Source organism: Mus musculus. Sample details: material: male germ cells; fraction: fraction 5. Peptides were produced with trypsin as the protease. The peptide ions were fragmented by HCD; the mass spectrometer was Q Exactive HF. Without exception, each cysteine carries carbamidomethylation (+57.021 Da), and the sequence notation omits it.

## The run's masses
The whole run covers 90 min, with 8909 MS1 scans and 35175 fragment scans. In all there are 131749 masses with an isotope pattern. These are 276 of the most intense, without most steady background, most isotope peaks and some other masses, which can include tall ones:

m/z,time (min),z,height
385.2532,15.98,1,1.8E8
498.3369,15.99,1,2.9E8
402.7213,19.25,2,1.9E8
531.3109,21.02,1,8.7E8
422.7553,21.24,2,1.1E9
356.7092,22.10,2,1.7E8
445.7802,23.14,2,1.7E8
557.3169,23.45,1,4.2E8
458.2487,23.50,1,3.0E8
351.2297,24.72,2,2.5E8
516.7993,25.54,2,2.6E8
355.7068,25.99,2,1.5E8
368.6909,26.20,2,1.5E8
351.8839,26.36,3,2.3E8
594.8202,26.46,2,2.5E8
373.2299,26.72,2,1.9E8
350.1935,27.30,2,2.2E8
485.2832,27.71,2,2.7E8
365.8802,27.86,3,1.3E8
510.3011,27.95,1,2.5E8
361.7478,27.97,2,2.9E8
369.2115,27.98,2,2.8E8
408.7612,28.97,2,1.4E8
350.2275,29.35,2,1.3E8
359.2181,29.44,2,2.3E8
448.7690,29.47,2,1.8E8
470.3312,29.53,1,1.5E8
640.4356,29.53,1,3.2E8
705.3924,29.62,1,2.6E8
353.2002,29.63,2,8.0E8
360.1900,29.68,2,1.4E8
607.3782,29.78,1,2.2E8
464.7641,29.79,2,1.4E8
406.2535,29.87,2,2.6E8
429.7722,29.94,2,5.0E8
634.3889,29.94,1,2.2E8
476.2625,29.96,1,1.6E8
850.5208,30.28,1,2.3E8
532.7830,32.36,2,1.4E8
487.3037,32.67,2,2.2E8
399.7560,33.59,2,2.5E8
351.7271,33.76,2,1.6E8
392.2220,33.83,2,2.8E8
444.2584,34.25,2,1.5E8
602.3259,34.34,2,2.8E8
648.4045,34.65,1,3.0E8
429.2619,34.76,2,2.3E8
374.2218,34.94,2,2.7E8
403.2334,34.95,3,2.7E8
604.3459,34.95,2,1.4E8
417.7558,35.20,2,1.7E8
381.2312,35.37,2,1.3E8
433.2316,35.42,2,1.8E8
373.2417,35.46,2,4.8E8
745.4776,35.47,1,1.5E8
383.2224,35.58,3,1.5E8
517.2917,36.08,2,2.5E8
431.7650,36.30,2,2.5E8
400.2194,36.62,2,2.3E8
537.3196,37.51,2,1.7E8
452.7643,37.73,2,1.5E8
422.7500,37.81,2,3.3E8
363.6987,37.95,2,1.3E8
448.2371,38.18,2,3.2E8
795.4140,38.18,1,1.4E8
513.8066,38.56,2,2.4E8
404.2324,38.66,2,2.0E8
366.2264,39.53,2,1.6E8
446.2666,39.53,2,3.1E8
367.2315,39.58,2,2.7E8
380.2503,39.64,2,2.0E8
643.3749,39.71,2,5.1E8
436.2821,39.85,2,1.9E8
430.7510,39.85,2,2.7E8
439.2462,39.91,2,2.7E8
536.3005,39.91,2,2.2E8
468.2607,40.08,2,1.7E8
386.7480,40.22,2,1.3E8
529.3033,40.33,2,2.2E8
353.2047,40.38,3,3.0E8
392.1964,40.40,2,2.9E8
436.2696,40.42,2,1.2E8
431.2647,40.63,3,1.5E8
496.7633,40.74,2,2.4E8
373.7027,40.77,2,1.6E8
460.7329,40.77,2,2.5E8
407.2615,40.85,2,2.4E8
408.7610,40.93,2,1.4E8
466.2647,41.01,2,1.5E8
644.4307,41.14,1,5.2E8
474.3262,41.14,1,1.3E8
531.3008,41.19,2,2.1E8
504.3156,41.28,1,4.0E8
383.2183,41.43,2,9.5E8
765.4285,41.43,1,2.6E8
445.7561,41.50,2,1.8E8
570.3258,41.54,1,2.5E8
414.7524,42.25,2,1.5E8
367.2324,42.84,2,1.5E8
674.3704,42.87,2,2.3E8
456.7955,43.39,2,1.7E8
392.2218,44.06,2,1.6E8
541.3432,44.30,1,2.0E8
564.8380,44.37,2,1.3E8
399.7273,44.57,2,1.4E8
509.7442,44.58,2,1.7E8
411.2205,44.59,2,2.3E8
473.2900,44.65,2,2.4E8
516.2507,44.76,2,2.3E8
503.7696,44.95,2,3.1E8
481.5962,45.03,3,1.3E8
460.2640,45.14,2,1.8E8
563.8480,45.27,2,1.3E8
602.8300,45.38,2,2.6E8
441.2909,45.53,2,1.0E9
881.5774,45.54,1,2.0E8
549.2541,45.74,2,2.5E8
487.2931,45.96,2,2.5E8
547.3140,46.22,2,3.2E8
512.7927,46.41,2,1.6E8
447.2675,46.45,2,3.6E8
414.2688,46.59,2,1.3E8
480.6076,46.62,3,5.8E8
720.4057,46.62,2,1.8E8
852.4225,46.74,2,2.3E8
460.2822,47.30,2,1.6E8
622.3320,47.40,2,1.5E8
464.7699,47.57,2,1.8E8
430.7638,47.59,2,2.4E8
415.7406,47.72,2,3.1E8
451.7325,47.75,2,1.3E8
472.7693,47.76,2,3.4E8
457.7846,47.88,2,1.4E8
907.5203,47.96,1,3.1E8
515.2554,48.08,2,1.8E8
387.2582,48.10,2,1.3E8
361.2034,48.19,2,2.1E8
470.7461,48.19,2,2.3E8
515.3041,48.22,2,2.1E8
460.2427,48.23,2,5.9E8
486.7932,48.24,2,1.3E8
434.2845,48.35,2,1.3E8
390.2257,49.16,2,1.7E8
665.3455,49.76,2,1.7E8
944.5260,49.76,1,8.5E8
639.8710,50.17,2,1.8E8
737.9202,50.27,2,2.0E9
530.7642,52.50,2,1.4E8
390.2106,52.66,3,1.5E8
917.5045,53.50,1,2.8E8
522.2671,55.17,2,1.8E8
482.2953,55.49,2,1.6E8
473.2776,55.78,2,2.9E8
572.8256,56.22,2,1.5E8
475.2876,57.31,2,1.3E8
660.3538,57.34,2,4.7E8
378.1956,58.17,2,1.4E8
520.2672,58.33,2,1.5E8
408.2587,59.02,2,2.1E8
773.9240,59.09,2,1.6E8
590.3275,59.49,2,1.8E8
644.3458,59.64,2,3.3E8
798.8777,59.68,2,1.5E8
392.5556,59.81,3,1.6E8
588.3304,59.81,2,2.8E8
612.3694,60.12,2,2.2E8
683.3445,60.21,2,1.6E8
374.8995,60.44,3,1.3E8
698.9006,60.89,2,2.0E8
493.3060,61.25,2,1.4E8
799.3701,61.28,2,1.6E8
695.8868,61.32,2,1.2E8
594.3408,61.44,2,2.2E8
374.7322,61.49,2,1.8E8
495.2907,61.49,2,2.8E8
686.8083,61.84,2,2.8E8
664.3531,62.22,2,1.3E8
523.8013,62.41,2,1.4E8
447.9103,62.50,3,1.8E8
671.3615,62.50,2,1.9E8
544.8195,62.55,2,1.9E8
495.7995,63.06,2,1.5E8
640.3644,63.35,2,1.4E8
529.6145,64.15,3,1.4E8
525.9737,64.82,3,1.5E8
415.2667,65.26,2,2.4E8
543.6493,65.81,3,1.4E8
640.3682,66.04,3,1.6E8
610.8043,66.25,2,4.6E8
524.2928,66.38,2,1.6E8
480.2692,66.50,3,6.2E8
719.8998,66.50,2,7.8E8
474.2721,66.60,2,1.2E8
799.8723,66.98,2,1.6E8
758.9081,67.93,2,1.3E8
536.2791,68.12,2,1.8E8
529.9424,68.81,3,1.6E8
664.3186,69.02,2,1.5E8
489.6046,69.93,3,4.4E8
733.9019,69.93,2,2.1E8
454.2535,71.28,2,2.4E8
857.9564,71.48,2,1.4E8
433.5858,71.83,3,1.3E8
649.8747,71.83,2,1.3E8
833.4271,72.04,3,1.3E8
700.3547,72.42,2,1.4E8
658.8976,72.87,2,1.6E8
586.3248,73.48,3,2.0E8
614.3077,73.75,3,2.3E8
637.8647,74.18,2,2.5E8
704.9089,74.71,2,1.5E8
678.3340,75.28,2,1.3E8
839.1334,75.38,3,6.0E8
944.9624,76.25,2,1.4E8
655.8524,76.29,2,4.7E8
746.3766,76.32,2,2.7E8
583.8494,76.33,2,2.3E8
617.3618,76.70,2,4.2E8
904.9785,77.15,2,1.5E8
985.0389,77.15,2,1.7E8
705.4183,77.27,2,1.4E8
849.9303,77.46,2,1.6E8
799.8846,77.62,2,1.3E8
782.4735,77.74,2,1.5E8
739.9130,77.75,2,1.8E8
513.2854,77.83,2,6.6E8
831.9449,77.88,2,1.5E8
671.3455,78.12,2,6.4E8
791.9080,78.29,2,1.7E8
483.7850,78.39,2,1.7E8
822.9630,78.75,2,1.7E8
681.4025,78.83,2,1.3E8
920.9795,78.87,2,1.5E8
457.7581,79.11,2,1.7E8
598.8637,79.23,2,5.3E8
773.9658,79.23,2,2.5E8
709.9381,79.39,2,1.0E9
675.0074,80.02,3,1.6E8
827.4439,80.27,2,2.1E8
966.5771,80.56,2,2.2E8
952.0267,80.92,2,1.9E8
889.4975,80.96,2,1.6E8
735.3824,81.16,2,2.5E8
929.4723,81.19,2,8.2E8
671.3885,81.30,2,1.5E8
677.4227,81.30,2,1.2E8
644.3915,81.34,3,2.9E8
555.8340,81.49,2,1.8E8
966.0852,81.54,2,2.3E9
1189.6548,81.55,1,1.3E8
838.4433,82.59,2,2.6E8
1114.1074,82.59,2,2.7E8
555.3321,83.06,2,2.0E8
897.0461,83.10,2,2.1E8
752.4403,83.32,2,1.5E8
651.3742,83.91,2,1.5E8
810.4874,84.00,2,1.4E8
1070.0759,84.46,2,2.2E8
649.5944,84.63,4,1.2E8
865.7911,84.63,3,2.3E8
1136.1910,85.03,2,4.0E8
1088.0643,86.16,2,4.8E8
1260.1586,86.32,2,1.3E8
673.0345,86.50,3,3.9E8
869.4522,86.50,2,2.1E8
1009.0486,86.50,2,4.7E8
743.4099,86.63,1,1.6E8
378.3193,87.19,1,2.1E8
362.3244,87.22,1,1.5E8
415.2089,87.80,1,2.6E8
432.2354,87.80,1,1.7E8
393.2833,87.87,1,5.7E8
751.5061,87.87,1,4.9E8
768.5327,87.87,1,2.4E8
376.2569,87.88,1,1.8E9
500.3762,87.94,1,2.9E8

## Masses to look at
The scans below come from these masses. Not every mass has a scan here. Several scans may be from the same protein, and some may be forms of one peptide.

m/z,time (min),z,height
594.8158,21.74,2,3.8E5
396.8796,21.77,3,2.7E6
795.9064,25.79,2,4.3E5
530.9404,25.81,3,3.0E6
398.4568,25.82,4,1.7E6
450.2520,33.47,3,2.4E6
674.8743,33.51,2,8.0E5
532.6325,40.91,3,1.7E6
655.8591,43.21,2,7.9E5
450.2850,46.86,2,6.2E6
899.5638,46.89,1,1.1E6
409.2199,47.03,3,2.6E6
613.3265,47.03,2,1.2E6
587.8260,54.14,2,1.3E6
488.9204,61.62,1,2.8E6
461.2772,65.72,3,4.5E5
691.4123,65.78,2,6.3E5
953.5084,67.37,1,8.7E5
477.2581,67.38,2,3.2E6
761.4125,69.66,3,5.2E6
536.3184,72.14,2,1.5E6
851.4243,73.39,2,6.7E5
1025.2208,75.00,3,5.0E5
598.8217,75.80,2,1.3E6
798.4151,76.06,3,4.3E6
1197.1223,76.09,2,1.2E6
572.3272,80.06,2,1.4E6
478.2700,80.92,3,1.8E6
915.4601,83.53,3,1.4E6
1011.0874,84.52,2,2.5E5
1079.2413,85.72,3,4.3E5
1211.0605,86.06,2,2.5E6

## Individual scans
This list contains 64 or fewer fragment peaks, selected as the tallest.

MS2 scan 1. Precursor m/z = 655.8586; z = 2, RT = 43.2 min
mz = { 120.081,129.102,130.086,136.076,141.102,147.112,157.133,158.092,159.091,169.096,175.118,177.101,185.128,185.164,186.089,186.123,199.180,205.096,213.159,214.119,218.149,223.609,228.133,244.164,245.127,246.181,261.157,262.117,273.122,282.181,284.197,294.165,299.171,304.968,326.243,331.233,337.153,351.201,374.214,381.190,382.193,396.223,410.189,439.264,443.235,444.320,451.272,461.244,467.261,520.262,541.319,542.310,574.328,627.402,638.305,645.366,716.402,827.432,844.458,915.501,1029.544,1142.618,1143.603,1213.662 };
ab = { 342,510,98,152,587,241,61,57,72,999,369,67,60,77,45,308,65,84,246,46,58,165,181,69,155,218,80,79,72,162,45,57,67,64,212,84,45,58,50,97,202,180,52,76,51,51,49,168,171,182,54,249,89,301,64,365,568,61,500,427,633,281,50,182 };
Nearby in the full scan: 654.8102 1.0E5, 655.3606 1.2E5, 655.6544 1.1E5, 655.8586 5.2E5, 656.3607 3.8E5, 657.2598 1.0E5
Candidate: PALNAQAALSQAR
Match confidence: very high
From: Protein ZNRD2 (Znrd2, P56873)
Labelled peaks: 175.118: y1 | 374.214: y3 | 461.244: y4 | 574.328: y5 | 645.366: y6 | 716.402: y7 | 844.458: y8 | 915.501: y9 | 1029.544: y10 | 1142.618: y11 | 1213.662: y12 | 169.096: b2 | 282.181: b3 | 396.223: b4 | 467.261: b5 | 158.092: y1-NH3 | 443.235: y4-H2O | 827.432: y8-NH3 | 141.102: a2 | 439.264: a5 | 157.133: AL-CO internal | 185.128: AL internal | 228.133: LN internal | 299.171: ALN internal

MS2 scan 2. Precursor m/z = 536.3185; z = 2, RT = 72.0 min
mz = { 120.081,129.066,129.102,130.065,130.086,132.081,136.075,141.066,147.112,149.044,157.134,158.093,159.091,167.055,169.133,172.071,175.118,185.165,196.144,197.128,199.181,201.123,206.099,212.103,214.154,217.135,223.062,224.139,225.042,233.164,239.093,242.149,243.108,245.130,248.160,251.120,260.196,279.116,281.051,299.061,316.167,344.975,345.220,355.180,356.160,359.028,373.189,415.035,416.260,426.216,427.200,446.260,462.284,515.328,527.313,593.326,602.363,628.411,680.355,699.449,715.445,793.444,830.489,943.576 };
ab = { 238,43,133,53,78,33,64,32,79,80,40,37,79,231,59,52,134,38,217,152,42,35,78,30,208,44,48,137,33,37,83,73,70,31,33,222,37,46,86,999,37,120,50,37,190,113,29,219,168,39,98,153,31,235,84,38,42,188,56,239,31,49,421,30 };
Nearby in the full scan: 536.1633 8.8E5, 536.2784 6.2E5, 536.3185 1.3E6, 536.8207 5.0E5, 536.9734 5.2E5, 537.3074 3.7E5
Candidate: QLMALVAGLR
Match confidence: very high
From: Peroxisomal ATPase PEX1 (Pex1, Q5BL07)
Labelled peaks: 175.118: y1 | 345.220: y3 | 416.260: y4 | 515.328: y5 | 628.411: y6 | 699.449: y7 | 830.489: y8 | 943.576: y9 | 242.149: b2 | 373.189: b3 | 158.093: y1-NH3 | 224.139: b2-H2O | 355.180: b3-H2O | 356.160: b3-NH3 | 426.216: b4-H2O | 427.200: b4-NH3 | 214.154: a2 | 527.313: precursor-H2O 2+ | 316.167: LMA internal

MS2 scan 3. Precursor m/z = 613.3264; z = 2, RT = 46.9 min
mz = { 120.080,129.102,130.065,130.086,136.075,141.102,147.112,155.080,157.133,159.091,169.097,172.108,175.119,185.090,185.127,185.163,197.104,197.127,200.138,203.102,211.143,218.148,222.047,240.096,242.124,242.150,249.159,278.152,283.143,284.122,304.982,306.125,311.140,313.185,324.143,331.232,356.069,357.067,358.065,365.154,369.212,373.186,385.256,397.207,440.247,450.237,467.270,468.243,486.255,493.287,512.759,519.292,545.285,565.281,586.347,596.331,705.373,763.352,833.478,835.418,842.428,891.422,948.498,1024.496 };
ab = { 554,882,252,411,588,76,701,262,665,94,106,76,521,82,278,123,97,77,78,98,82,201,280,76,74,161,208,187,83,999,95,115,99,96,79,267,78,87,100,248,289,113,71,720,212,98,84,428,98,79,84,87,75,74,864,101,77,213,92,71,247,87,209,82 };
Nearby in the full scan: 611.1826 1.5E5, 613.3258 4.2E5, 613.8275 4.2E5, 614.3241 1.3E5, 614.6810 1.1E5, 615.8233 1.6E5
Candidate: ALQAHWQLMK
Match confidence: very high
From: Microspherule protein 1 (Mcrs1, Q99L90)
Labelled peaks: 147.112: y1 | 278.152: y2 | 519.292: y4 | 705.373: y5 | 842.428: y6 | 185.127: b2 | 313.185: b3 | 835.418: b7 | 948.498: b8 | 129.102: y1-H2O | 130.086: y1-NH3 | 1024.496: y8-NH3 | 157.133: a2 | 373.186: QLM internal | 565.281: HWQL internal | 159.091: W immonium

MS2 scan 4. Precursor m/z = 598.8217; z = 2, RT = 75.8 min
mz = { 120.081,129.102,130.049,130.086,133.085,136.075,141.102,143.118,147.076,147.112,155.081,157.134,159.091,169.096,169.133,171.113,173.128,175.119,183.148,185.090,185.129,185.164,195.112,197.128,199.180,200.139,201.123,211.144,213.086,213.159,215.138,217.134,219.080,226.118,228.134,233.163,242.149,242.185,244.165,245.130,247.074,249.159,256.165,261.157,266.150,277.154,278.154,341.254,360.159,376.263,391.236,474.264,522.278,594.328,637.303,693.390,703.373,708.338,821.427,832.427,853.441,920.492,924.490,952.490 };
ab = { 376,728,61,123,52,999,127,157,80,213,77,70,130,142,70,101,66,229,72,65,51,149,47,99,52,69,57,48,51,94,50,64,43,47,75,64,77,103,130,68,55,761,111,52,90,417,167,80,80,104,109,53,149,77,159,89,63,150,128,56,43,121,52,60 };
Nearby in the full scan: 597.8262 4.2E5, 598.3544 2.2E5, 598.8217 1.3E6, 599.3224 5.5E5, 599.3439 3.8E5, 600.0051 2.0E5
Candidate: YLVLAN(deam)MLMK
Match confidence: very high
From: COP9 signalosome complex subunit 2 (Cops2, P61202)
Labelled peaks: 147.112: y1 | 278.154: y2 | 391.236: y3 | 522.278: y4 | 637.303: y5 | 708.338: y6 | 821.427: y7 | 920.492: y8 | 277.154: b2 | 129.102: y1-H2O | 130.086: y1-NH3 | 249.159: a2 | 157.134: LA-CO internal | 185.129: LA internal | 185.164: LV-CO internal | 213.159: LV internal | 219.080: N(deam)M-CO internal | 245.130: ML internal | 247.074: N(deam)M internal | 360.159: N(deam)ML internal | 136.075: Y immonium

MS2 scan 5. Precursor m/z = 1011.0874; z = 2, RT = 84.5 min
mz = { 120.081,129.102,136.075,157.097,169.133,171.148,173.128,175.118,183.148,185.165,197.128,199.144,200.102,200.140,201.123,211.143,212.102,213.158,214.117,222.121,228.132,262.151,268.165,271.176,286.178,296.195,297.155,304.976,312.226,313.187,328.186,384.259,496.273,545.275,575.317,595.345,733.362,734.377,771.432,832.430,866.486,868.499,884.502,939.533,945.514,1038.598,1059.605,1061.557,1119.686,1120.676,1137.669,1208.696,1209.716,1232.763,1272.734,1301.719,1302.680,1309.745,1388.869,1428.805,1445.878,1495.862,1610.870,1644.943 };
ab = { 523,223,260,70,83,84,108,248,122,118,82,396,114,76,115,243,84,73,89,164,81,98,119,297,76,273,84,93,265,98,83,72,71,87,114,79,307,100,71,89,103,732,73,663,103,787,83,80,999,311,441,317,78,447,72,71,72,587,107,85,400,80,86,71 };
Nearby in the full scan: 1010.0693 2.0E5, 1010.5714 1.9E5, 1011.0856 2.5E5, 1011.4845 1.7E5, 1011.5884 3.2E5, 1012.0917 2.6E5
Candidate: VVIVDSVTAVVAPLLGGQQR
Match confidence: very high
From: DNA repair protein RAD51 homolog 4 (Rad51d, O55230)
Labelled peaks: 175.118: y1 | 545.275: y5 | 771.432: y7 | 868.499: y8 | 939.533: y9 | 1038.598: y10 | 1137.669: y11 | 1208.696: y12 | 1309.745: y13 | 1495.862: y15 | 1610.870: y16 | 199.144: b2 | 312.226: b3 | 884.502: b9 | 595.345: b6-H2O | 866.486: b9-H2O | 171.148: a2 | 173.128: VT-CO internal | 183.148: PL-CO internal | 185.165: VI-CO internal | 201.123: VT internal | 211.143: PL internal | 213.158: VI internal | 228.132: LGG internal | 268.165: VAP internal | 328.186: IVD internal

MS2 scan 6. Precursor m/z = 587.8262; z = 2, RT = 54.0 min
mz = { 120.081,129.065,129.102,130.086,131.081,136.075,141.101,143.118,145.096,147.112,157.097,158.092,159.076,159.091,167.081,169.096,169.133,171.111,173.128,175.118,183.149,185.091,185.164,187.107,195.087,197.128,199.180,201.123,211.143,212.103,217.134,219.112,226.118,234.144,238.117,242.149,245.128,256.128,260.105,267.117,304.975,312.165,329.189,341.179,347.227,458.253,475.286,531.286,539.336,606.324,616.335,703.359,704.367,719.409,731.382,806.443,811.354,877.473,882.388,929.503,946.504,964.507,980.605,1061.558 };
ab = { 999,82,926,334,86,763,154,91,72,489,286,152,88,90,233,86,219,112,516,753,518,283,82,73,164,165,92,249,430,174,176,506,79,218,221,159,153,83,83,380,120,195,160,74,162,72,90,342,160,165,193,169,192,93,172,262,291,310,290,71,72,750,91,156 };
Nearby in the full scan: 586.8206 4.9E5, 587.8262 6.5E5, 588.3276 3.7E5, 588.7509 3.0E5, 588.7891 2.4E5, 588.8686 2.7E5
Candidate: IPSASLMQLSK
Match confidence: very high
From: Histone-lysine N-methyltransferase SETDB2 (Setdb2, Q8C267)
Labelled peaks: 147.112: y1 | 234.144: y2 | 347.227: y3 | 475.286: y4 | 606.324: y5 | 719.409: y6 | 806.443: y7 | 877.473: y8 | 964.507: y9 | 1061.558: y10 | 531.286: y10 2+ | 211.143: b2 | 129.102: y1-H2O | 130.086: y1-NH3 | 946.504: y9-H2O | 183.149: a2 | 238.117: PSA-H2O internal | 256.128: PSA internal

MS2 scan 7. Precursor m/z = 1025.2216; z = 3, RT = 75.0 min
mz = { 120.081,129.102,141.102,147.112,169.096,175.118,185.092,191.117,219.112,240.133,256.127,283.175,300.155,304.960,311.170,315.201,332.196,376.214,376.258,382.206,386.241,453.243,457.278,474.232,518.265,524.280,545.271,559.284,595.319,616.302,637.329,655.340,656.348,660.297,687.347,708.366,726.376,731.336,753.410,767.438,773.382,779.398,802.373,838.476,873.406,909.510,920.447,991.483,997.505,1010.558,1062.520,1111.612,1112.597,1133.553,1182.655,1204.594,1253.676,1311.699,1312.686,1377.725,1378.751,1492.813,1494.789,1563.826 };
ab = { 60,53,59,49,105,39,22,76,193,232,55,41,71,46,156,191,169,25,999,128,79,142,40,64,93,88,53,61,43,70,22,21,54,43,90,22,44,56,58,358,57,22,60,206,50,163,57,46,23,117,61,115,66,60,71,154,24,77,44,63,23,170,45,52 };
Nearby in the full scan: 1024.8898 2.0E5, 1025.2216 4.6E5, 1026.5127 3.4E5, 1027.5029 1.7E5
Candidate: LGNPPLPRNQMGPISPGKPMFSRQVPQK isolated at M+2
Match confidence: low
From: Constitutive coactivator of PPAR-gamma-like protein 2 (Fam120c, Q8C3F2), if the peptide is right
Labelled peaks: 147.112: y1 | 382.206: b4 | 129.102: y1-H2O | 120.081: F immonium

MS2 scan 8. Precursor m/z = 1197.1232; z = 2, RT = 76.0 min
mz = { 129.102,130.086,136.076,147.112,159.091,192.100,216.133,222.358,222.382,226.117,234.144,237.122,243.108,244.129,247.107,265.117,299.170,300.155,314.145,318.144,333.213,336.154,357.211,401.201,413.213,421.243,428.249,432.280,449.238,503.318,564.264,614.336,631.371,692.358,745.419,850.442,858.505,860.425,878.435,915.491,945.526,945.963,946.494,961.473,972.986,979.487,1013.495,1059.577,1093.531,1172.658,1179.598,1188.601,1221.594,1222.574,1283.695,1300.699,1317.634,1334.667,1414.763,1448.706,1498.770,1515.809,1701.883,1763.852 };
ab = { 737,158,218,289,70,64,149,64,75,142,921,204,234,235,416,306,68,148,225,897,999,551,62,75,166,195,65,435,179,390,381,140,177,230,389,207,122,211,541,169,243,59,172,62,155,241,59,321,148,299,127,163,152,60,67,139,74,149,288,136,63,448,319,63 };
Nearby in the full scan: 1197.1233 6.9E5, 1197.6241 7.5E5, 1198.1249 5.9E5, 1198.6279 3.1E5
Candidate: YTALDKWTNQLNSLNQAVVSK
Match confidence: very high
From: COP9 signalosome complex subunit 2 (Cops2, P61202)
Labelled peaks: 147.112: y1 | 234.144: y2 | 333.213: y3 | 432.280: y4 | 503.318: y5 | 631.371: y6 | 745.419: y7 | 858.505: y8 | 945.526: y9 | 1059.577: y10 | 1172.658: y11 | 1414.763: y13 | 1515.809: y14 | 1701.883: y15 | 915.491: y16 2+ | 265.117: b2 | 336.154: b3 | 449.238: b4 | 564.264: b5 | 692.358: b6 | 878.435: b7 | 979.487: b8 | 1093.531: b9 | 1221.594: b10 | 1334.667: b11 | 1448.706: b12 | 945.963: b16 2+ | 129.102: y1-H2O | 130.086: y1-NH3 | 216.133: y2-H2O | 1283.695: y12-NH3 | 1498.770: y14-NH3 | 247.107: b2-H2O | 318.144: b3-H2O | 860.425: b7-H2O | 961.473: b8-H2O | 1317.634: b11-NH3 | 237.122: a2 | 421.243: a4 | 850.442: a7 | 1188.601: precursor-NH3 2+ | 243.108: NQ internal | 244.129: DK internal | 299.170: QAV internal | 300.155: ALD internal | 314.145: NQA internal | 357.211: LDK internal | 401.201: TALD internal | 413.213: NQAV internal | 428.249: ALDK internal | 136.076: Y immonium | 159.091: W immonium

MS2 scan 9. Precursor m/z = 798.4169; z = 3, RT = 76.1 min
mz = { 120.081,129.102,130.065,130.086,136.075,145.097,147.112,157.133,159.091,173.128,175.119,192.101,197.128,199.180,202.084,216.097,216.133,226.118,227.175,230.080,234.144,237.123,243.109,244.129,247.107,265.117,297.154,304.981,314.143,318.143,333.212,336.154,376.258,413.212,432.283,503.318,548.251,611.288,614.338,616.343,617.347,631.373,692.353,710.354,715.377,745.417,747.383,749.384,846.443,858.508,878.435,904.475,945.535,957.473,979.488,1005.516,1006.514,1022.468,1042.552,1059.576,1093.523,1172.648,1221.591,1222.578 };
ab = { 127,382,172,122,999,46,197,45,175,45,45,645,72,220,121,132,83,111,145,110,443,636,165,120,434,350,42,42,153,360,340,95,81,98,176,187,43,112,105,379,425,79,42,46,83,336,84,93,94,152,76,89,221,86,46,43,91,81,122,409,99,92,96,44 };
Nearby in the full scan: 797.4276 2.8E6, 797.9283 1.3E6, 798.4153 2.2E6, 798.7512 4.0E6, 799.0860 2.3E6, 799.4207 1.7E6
Same neutral mass as scan 8, at another charge and at about the same time. Shared peaks include scan 8's y4, y5, y6, y7, y8, y9, y10 and y11.
Candidate: YTALDKWTNQLNSLNQAVVSK
Match confidence: very high
From: COP9 signalosome complex subunit 2 (Cops2, P61202)
Labelled peaks: 147.112: y1 | 234.144: y2 | 333.212: y3 | 432.283: y4 | 503.318: y5 | 631.373: y6 | 745.417: y7 | 858.508: y8 | 945.535: y9 | 1059.576: y10 | 1172.648: y11 | 265.117: b2 | 336.154: b3 | 692.353: b6 | 878.435: b7 | 979.488: b8 | 1093.523: b9 | 1221.591: b10 | 611.288: b10 2+ | 129.102: y1-H2O | 130.086: y1-NH3 | 216.133: y2-H2O | 1042.552: y10-NH3 | 247.107: b2-H2O | 318.143: b3-H2O | 237.123: a2 | 216.097: TN internal | 243.109: NQ internal | 244.129: DK internal | 314.143: NQA internal | 413.212: NQAV internal | 136.075: Y immonium | 159.091: W immonium

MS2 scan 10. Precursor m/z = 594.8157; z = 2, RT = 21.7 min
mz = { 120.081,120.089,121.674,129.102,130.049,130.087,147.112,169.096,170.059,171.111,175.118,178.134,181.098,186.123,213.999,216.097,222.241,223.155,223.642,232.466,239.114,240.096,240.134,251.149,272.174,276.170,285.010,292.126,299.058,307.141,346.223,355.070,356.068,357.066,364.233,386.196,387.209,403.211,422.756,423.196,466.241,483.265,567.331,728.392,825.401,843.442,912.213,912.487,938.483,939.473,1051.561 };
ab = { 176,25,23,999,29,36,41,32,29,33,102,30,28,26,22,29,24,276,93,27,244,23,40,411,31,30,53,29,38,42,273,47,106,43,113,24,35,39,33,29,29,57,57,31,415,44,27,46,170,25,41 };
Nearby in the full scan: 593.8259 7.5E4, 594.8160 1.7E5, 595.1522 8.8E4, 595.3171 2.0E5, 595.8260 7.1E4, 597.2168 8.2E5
Candidate: HLIPTSHPMR
Match confidence: very high
From: Cell division cycle 7-related protein kinase (Cdc7, Q9Z0H0)
Labelled peaks: 175.118: y1 | 403.211: y3 | 825.401: y7 | 938.483: y8 | 1051.561: y9 | 251.149: b2 | 364.233: b3 | 346.223: b3-H2O | 223.155: a2 | 423.196: PTSH internal

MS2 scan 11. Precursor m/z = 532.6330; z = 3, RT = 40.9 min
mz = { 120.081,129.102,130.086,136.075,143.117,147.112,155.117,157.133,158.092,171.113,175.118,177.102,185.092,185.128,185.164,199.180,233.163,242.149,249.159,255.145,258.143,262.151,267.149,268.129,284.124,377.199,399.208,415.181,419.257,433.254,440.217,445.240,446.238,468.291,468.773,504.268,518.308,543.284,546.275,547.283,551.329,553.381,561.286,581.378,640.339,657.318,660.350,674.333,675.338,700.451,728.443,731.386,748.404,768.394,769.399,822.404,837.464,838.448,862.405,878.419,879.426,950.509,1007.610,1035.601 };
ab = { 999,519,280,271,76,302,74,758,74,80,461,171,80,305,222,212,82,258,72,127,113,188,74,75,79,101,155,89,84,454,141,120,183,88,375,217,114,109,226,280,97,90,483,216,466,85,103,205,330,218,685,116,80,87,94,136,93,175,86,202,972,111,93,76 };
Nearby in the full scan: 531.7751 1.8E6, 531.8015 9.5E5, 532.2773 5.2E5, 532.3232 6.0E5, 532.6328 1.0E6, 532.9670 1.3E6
Candidate: RPLTLFHAVPSTEK
Match confidence: very high
From: Rho GTPase-activating protein 26 (Arhgap26, Q6ZQ82)
Labelled peaks: 147.112: y1 | 377.199: y3 | 561.286: y5 | 660.350: y6 | 731.386: y7 | 468.291: b4 | 581.378: b5 | 728.443: b6 | 433.254: b7 2+ | 468.773: b8 2+ | 1035.601: b9 | 518.308: b9 2+ | 129.102: y1-H2O | 130.086: y1-NH3 | 258.143: y2-H2O | 175.118: b3-H2O 2+ | 553.381: a5 | 700.451: a6 | 1007.610: a9 | 415.181: PSTE internal | 120.081: F immonium
Probable second peptide in the scan: ALGFQFHSR [z=2] - 185.128: b2 | 242.149: b3 | 262.151: y2 | 399.208: y3 | 546.275: y4 | 674.333: y5 | 878.419: y7

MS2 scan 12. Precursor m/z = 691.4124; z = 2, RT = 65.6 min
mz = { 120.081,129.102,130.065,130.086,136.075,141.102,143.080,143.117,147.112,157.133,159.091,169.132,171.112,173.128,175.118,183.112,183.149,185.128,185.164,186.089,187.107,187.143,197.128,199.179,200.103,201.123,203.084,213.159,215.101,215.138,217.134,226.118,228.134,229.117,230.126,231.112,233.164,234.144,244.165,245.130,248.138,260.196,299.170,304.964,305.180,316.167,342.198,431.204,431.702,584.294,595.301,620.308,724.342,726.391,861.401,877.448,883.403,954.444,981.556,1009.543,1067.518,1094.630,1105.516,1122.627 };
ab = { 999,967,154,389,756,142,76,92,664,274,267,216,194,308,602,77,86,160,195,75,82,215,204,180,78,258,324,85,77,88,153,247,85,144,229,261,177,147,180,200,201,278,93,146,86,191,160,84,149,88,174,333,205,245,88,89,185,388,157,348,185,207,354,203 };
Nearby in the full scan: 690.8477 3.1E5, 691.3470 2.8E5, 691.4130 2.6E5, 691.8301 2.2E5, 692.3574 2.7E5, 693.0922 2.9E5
Candidate: RLPMEVPSVILK
Match confidence: high
From: Constitutive coactivator of PPAR-gamma-like protein 2 (Fam120c, Q8C3F2)
Labelled peaks: 147.112: y1 | 260.196: y2 | 726.391: b6 | 1009.543: b9 | 1122.627: b10 | 129.102: y1-H2O | 130.086: y1-NH3 | 1094.630: y10-H2O
Probable second peptide in the scan: MALLASNSCFIR [z=2] - 175.118: y1 | 203.084: b2 | 316.167: b3 | 595.301: y4 | 883.403: y7 | 954.444: y8 | 1067.518: y9

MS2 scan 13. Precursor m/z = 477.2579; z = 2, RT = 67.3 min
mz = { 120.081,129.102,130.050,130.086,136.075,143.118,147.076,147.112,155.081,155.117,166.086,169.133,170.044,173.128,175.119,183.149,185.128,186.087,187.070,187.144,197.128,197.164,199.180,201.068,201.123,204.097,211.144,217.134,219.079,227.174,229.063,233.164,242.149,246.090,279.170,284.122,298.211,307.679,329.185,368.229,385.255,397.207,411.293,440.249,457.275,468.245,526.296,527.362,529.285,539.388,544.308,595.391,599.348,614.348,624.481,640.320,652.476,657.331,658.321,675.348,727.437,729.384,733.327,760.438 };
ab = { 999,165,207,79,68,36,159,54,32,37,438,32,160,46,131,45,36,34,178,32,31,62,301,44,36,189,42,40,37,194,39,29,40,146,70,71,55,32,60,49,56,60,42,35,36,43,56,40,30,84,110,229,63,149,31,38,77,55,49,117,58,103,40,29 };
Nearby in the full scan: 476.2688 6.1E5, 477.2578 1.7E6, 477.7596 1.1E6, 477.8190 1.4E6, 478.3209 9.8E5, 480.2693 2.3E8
Candidate: KSLQSMLF
Match confidence: very high
From: Synaptonemal complex protein 3 (Sycp3, P70281)
Labelled peaks: 166.086: y1 | 279.170: y2 | 457.275: b4 | 544.308: b5 | 675.348: b6 | 440.249: b4-NH3 | 526.296: b5-H2O | 657.331: b6-H2O | 658.321: b6-NH3 | 120.081: F immonium

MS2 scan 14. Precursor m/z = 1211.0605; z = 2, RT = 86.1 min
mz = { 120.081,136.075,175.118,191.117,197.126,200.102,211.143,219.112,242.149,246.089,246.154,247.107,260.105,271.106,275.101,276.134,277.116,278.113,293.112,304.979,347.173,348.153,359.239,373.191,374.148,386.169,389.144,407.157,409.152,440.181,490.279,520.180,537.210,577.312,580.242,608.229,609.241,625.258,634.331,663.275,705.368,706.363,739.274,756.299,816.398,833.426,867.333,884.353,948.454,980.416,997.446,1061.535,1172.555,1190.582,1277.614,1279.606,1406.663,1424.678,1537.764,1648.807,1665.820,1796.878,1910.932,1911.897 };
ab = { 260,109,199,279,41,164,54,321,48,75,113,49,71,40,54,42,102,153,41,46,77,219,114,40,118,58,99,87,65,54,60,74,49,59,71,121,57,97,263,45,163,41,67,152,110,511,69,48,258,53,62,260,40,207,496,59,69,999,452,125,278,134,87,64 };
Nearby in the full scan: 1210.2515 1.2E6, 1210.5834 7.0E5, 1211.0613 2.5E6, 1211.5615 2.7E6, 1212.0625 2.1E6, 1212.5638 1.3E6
Candidate: AFEYNMQIFSELDQAGSMLAR
Match confidence: very high
From: Heme oxygenase 2 (Hmox2, O70252)
Labelled peaks: 175.118: y1 | 246.154: y2 | 359.239: y3 | 490.279: y4 | 577.312: y5 | 634.331: y6 | 705.368: y7 | 833.426: y8 | 948.454: y9 | 1061.535: y10 | 1190.582: y11 | 1277.614: y12 | 1424.678: y13 | 1537.764: y14 | 1665.820: y15 | 219.112: b2 | 348.153: b3 | 625.258: b5 | 756.299: b6 | 884.353: b7 | 997.446: b8 | 816.398: y8-NH3 | 1406.663: y13-H2O | 1648.807: y15-NH3 | 608.229: b5-NH3 | 739.274: b6-NH3 | 867.333: b7-NH3 | 980.416: b8-NH3 | 191.117: a2 | 200.102: QA internal | 242.149: QI internal | 246.089: NM internal | 260.105: MQ internal | 275.101: EY-H2O internal | 277.116: FE internal | 278.113: YN internal | 293.112: EY internal | 373.191: MQI internal | 374.148: NMQ internal | 389.144: EYN-H2O internal | 407.157: EYN internal | 409.152: YNM internal | 440.181: FEY internal | 537.210: YNMQ internal | 120.081: F immonium | 136.075: Y immonium

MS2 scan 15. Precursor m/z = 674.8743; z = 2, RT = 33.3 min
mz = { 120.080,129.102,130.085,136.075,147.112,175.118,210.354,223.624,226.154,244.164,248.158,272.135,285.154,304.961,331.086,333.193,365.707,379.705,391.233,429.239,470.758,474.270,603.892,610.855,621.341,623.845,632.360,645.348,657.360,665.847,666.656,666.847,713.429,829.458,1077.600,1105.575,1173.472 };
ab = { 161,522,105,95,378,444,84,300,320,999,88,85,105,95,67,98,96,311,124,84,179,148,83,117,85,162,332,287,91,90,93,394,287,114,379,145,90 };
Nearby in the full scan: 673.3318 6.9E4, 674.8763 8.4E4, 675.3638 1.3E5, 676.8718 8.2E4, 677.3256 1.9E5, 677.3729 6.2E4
Candidate: RDHVLHVTFPK
Match confidence: very high
From: Poly(A)-specific ribonuclease PARN (Parn, Q8VDG3)
Labelled peaks: 147.112: y1 | 244.164: y2 | 391.233: y3 | 272.135: b2 | 621.341: b5 | 379.705: b6 2+ | 429.239: b7 2+ | 1105.575: b9 | 129.102: y1-H2O | 130.085: y1-NH3 | 226.154: y2-H2O | 474.270: y4-H2O | 470.758: b8-H2O 2+ | 120.080: F immonium

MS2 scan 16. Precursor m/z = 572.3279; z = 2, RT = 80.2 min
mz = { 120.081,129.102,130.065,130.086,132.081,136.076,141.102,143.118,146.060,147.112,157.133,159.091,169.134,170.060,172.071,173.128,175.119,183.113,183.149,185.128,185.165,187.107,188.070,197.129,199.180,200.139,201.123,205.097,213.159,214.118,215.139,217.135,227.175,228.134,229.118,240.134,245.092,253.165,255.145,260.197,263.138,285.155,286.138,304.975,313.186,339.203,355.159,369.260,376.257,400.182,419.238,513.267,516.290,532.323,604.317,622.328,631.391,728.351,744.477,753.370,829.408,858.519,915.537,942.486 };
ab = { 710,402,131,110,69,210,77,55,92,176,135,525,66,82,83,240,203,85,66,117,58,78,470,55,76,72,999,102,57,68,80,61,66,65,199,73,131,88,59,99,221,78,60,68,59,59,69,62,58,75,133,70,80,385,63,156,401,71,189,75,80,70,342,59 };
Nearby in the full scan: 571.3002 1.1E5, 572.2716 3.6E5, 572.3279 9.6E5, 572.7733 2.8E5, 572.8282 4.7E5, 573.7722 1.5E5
Candidate: DLGNLVLRPF
Match confidence: very high
From: Tetratricopeptide repeat protein 1 (Ttc1, Q91Z38)
Labelled peaks: 263.138: y2 | 419.238: y3 | 532.323: y4 | 631.391: y5 | 744.477: y6 | 858.519: y7 | 915.537: y8 | 229.118: b2 | 286.138: b3 | 400.182: b4 | 513.267: b5 | 201.123: a2 | 172.071: GN internal | 185.165: LV-CO internal | 200.139: NL-CO internal | 213.159: LV internal | 228.134: NL internal | 285.155: LGN internal | 369.260: VLR internal | 120.081: F immonium

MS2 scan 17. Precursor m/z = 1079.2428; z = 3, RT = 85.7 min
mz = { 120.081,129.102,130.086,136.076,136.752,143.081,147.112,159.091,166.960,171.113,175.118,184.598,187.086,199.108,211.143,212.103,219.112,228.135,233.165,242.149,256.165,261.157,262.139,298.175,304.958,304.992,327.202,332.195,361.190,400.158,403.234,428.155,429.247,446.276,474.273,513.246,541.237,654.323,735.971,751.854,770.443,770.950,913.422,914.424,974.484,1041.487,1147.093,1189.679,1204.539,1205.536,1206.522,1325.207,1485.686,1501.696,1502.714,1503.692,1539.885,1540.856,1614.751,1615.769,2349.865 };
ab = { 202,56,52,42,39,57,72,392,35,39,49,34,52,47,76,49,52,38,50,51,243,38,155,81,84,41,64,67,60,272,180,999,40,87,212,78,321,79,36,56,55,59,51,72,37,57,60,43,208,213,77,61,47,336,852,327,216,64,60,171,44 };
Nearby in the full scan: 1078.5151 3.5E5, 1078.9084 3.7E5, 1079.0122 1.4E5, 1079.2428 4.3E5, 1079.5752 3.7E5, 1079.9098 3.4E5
Candidate: AALFAIQNLFEENYAPPRPIFISGTIVDK isolated at M+1
Match confidence: high
From: Methionine synthase (Mtr, A6H5Y3)
Labelled peaks: 147.112: y1 | 262.139: y2 | 1189.679: y11 | 1539.885: y14 | 770.443: y14 2+ | 1147.093: y20 2+ | 143.081: b2 | 256.165: b3 | 403.234: b4 | 474.273: b5 | 129.102: y1-H2O | 130.086: y1-NH3 | 446.276: a5 | 332.195: ALF internal | 120.081: F immonium | 136.076: Y immonium | 770.950: y14 2+ iso1

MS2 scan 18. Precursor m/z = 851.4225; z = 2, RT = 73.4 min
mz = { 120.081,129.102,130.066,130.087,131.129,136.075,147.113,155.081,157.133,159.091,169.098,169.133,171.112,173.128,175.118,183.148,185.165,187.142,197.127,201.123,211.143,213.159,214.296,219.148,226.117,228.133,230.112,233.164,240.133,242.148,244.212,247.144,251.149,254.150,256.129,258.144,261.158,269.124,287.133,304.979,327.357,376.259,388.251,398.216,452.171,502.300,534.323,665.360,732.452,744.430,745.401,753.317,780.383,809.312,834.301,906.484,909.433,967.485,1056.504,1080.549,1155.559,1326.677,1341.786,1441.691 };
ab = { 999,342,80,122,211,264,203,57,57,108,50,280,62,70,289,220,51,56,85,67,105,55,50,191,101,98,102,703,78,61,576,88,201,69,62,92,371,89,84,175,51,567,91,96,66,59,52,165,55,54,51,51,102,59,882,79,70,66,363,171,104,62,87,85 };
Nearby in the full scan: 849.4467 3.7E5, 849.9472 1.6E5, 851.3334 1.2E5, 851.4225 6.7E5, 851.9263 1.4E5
Candidate: FIGTQVFEDYNLQK
Match confidence: very high
From: Methionine synthase (Mtr, A6H5Y3)
Labelled peaks: 147.113: y1 | 388.251: y3 | 502.300: y4 | 665.360: y5 | 780.383: y6 | 909.433: y7 | 1056.504: y8 | 1155.559: y9 | 1441.691: y12 | 261.158: b2 | 129.102: y1-H2O | 130.087: y1-NH3 | 258.144: y2-NH3 | 233.164: a2 | 269.124: GTQ-H2O internal | 287.133: GTQ internal | 120.081: F immonium | 136.075: Y immonium

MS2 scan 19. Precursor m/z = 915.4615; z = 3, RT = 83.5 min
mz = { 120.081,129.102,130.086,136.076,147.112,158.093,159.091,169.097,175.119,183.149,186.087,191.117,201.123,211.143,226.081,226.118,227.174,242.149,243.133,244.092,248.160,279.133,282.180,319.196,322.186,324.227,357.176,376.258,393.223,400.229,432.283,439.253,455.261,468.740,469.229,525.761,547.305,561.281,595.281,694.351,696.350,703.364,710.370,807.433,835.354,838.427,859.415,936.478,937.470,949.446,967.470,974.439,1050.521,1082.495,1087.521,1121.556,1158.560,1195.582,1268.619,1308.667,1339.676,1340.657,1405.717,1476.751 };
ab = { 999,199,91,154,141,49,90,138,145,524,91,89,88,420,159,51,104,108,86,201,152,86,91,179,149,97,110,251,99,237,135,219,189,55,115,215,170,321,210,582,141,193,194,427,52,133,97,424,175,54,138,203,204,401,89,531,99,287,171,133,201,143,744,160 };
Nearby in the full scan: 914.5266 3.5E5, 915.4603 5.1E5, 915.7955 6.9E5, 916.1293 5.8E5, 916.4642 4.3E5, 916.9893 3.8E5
Candidate: LAHASDVLENAFAPLLDEQYDLATK
Match confidence: very high
From: Golgi phosphoprotein 3 (Golph3, Q9CRA5)
Labelled peaks: 147.112: y1 | 248.160: y2 | 319.196: y3 | 432.283: y4 | 547.305: y5 | 710.370: y6 | 838.427: y7 | 967.470: y8 | 1082.495: y9 | 1195.582: y10 | 1308.667: y11 | 1405.717: y12 | 703.364: y12 2+ | 1476.751: y13 | 322.186: b3 | 393.223: b4 | 595.281: b6 | 694.351: b7 | 807.433: b8 | 936.478: b9 | 468.740: b9 2+ | 1050.521: b10 | 525.761: b10 2+ | 1121.556: b11 | 561.281: b11 2+ | 1268.619: b12 | 129.102: y1-H2O | 130.086: y1-NH3 | 158.093: NA-CO internal | 169.097: AP internal | 183.149: PL-CO internal | 186.087: NA internal | 211.143: PL internal | 226.081: EN-H2O internal | 227.174: LL internal | 243.133: LE internal | 244.092: EN internal | 282.180: APL internal | 324.227: PLL internal | 357.176: LEN internal | 439.253: PLLD internal | 696.350: PLLDEQ internal | 120.081: F immonium | 136.076: Y immonium

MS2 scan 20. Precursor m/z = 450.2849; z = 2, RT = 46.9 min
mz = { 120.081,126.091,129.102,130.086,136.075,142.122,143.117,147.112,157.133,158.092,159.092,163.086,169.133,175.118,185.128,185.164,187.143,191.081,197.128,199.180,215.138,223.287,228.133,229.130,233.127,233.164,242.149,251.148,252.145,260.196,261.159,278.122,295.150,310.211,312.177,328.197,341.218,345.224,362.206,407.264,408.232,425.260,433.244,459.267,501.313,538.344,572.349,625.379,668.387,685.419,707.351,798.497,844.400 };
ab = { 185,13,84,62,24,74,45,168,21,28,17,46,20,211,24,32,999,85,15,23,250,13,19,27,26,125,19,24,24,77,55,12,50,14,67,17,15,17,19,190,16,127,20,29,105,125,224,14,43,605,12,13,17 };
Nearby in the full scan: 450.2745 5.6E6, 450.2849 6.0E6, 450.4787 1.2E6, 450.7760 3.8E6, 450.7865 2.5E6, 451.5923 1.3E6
Candidate: TLLAGVVAR
Match confidence: high
From: Peroxisomal ATPase PEX1 (Pex1, Q5BL07)
Labelled peaks: 175.118: y1 | 345.224: y3 | 501.313: y5 | 572.349: y6 | 215.138: b2 | 158.092: y1-NH3 | 229.130: y2-NH3 | 328.197: y3-NH3 | 197.128: b2-H2O | 310.211: b3-H2O | 187.143: a2 | 157.133: LA-CO internal | 185.128: LA internal | 228.133: AGV internal | 242.149: LAG internal | 341.218: LAGV internal

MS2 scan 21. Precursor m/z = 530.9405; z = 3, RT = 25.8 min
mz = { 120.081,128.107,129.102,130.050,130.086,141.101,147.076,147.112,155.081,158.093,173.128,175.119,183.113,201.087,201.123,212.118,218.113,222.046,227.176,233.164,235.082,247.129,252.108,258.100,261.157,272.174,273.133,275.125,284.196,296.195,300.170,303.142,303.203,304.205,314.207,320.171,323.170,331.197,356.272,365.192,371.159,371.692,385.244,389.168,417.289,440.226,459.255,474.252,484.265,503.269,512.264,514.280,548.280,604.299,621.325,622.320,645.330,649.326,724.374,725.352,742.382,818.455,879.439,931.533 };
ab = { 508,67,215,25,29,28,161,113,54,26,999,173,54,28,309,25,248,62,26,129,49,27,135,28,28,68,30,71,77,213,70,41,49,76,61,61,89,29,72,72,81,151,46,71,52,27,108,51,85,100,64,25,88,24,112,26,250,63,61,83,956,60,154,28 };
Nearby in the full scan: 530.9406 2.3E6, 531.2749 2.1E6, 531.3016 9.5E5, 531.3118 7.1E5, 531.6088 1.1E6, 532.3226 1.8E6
Candidate: SLFINHHPPGQTSR
Match confidence: very high
From: Cyclin-Y (Ccny, Q8BGU5)
Labelled peaks: 175.119: y1 | 548.280: y5 | 645.330: y6 | 323.170: y6 2+ | 742.382: y7 | 371.692: y7 2+ | 879.439: y8 | 440.226: y8 2+ | 622.320: y11 2+ | 201.123: b2 | 158.093: y1-NH3 | 724.374: y7-H2O | 725.352: y7-NH3 | 183.113: b2-H2O | 173.128: a2 | 155.081: PG internal | 233.164: LF-CO internal | 247.129: HH-CO internal | 252.108: NH internal | 261.157: LF internal | 275.125: HH internal | 365.192: INH internal | 389.168: NHH internal | 512.264: FINH internal | 120.081: F immonium

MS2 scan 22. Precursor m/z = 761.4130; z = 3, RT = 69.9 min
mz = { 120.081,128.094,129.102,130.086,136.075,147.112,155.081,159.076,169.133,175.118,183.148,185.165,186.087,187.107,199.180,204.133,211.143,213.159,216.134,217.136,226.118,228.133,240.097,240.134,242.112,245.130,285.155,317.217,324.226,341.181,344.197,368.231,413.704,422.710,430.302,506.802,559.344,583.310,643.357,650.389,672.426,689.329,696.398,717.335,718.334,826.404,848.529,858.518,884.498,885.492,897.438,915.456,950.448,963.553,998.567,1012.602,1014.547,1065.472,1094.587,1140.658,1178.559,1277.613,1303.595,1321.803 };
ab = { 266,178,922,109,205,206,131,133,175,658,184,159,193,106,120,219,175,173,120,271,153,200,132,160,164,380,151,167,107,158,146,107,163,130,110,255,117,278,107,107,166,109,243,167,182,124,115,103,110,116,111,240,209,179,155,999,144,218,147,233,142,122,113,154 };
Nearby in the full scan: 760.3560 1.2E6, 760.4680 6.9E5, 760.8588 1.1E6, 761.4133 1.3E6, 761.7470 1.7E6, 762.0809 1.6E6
Candidate: SSKPAASQSAVQGAPGSVLEILGK
Match confidence: high
From: Phenylalanine--tRNA ligase, mitochondrial (Fars2, Q99M01)
Labelled peaks: 147.112: y1 | 204.133: y2 | 317.217: y3 | 430.302: y4 | 559.344: y5 | 672.426: y6 | 858.518: y8 | 1012.602: y10 | 506.802: y10 2+ | 1140.658: y12 | 422.710: b9 2+ | 915.456: b10 | 129.102: y1-H2O | 130.086: y1-NH3 | 187.107: y2-NH3 | 285.155: b3-H2O | 826.404: b9-H2O | 413.704: b9-H2O 2+ | 897.438: b10-H2O | 226.118: GAP internal | 240.134: PAA internal | 242.112: PGS internal | 341.181: PGSV internal | 368.231: KPAA internal | 583.310: PGSVLE internal

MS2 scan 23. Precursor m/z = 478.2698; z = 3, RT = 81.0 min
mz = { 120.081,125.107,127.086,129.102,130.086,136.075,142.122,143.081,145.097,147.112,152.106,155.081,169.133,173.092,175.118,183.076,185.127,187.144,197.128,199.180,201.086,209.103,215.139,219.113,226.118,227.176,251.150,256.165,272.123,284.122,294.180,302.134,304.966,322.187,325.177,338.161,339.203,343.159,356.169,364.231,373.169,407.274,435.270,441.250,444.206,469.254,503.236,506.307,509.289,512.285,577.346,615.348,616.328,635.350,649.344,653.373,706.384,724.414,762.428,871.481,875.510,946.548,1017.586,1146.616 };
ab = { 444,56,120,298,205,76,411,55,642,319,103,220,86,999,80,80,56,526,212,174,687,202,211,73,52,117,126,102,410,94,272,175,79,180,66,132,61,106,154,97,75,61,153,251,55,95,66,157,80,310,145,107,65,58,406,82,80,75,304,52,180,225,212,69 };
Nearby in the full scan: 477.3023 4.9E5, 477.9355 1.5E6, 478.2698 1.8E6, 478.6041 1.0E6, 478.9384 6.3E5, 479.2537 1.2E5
Candidate: ITAEAALLHAFFK isolated at M+1
Match confidence: very high
From: Cell division cycle 7-related protein kinase (Cdc7, Q9Z0H0)
Labelled peaks: 147.112: y1 | 294.180: y2 | 441.250: y3 | 512.285: y4 | 649.344: y5 | 325.177: y5 2+ | 762.428: y6 | 875.510: y7 | 946.548: y8 | 1017.586: y9 | 1146.616: y10 | 215.139: b2 | 129.102: y1-H2O | 130.086: y1-NH3 | 197.128: b2-H2O | 187.144: a2 | 256.165: AAL internal | 272.123: AEA internal | 284.122: TAE-H2O internal | 302.134: TAE internal | 322.187: LHA internal | 343.159: AEAA internal | 356.169: HAF internal | 364.231: LLH internal | 373.169: TAEA internal | 435.270: ALLH internal | 469.254: LHAF internal | 503.236: HAFF internal | 120.081: F immonium

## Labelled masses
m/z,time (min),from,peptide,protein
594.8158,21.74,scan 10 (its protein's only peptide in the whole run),HLIPTSHPMR,Cdc7 (rests on one peptide)
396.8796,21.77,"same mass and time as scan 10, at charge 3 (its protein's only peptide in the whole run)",HLIPTSHPMR,Cdc7 (rests on one peptide)
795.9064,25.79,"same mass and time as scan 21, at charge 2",SLFINHHPPGQTSR,Ccny
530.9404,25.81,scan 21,SLFINHHPPGQTSR,Ccny
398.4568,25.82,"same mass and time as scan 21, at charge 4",SLFINHHPPGQTSR,Ccny
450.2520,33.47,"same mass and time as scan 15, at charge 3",RDHVLHVTFPK,Parn
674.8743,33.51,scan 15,RDHVLHVTFPK,Parn
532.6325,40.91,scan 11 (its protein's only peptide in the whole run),RPLTLFHAVPSTEK,Arhgap26 (rests on one peptide)
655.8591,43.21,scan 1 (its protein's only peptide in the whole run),PALNAQAALSQAR,Znrd2 (rests on one peptide)
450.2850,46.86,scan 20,TLLAGVVAR,Pex1
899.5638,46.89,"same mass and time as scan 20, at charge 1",TLLAGVVAR,Pex1
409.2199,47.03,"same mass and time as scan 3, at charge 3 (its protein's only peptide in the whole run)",ALQAHWQLMK,Mcrs1 (rests on one peptide)
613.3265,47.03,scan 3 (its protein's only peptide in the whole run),ALQAHWQLMK,Mcrs1 (rests on one peptide)
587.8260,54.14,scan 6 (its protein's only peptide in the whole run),IPSASLMQLSK,Setdb2 (rests on one peptide)
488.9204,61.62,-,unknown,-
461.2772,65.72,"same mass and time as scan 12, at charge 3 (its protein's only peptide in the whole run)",RLPMEVPSVILK,Fam120c (rests on one peptide)
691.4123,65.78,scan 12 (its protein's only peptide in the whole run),RLPMEVPSVILK,Fam120c (rests on one peptide)
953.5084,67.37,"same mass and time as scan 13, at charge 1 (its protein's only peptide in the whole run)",KSLQSMLF,Sycp3 (rests on one peptide)
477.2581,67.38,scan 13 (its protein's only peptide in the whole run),KSLQSMLF,Sycp3 (rests on one peptide)
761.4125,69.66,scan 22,SSKPAASQSAVQGAPGSVLEILGK,Fars2
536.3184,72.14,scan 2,QLMALVAGLR,Pex1
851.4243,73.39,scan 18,FIGTQVFEDYNLQK,Mtr
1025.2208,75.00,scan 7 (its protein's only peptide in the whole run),LGNPPLPRNQMGPISPGKPMFSRQVPQK isolated at M+2 (uncertain),"Fam120c, if the peptide is right (rests on one peptide)"
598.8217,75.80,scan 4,YLVLAN(deam)MLMK,Cops2
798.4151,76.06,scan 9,YTALDKWTNQLNSLNQAVVSK,Cops2
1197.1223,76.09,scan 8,YTALDKWTNQLNSLNQAVVSK,Cops2
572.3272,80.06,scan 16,DLGNLVLRPF,Ttc1
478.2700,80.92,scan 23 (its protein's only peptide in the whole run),ITAEAALLHAFFK isolated at M+1,Cdc7 (rests on one peptide)
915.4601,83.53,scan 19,LAHASDVLENAFAPLLDEQYDLATK,Golph3
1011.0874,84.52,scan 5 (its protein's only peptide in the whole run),VVIVDSVTAVVAPLLGGQQR,Rad51d (rests on one peptide)
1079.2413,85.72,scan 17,AALFAIQNLFEENYAPPRPIFISGTIVDK isolated at M+1,Mtr
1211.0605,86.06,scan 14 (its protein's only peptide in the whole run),AFEYNMQIFSELDQAGSMLAR,Hmox2 (rests on one peptide)

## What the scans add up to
- Scans 2 and 20: 2 peptides of Peroxisomal ATPase PEX1 (Pex1, Q5BL07). These scans cover residues 583-592 and 889-897 of its 1284 residues.
- Scans 4, 8 and 9: 2 peptides of COP9 signalosome complex subunit 2 (Cops2, P61202). These scans cover residues 279-288 and 421-441 of its 443 residues.
- Scans 10 and 23: 2 peptides of Cell division cycle 7-related protein kinase (Cdc7, Q9Z0H0). These scans cover residues 85-94 and 548-560 of its 564 residues.
- Scans 17 and 18: 2 peptides of Methionine synthase (Mtr, A6H5Y3). These scans cover residues 191-219 and 943-956 of its 1253 residues.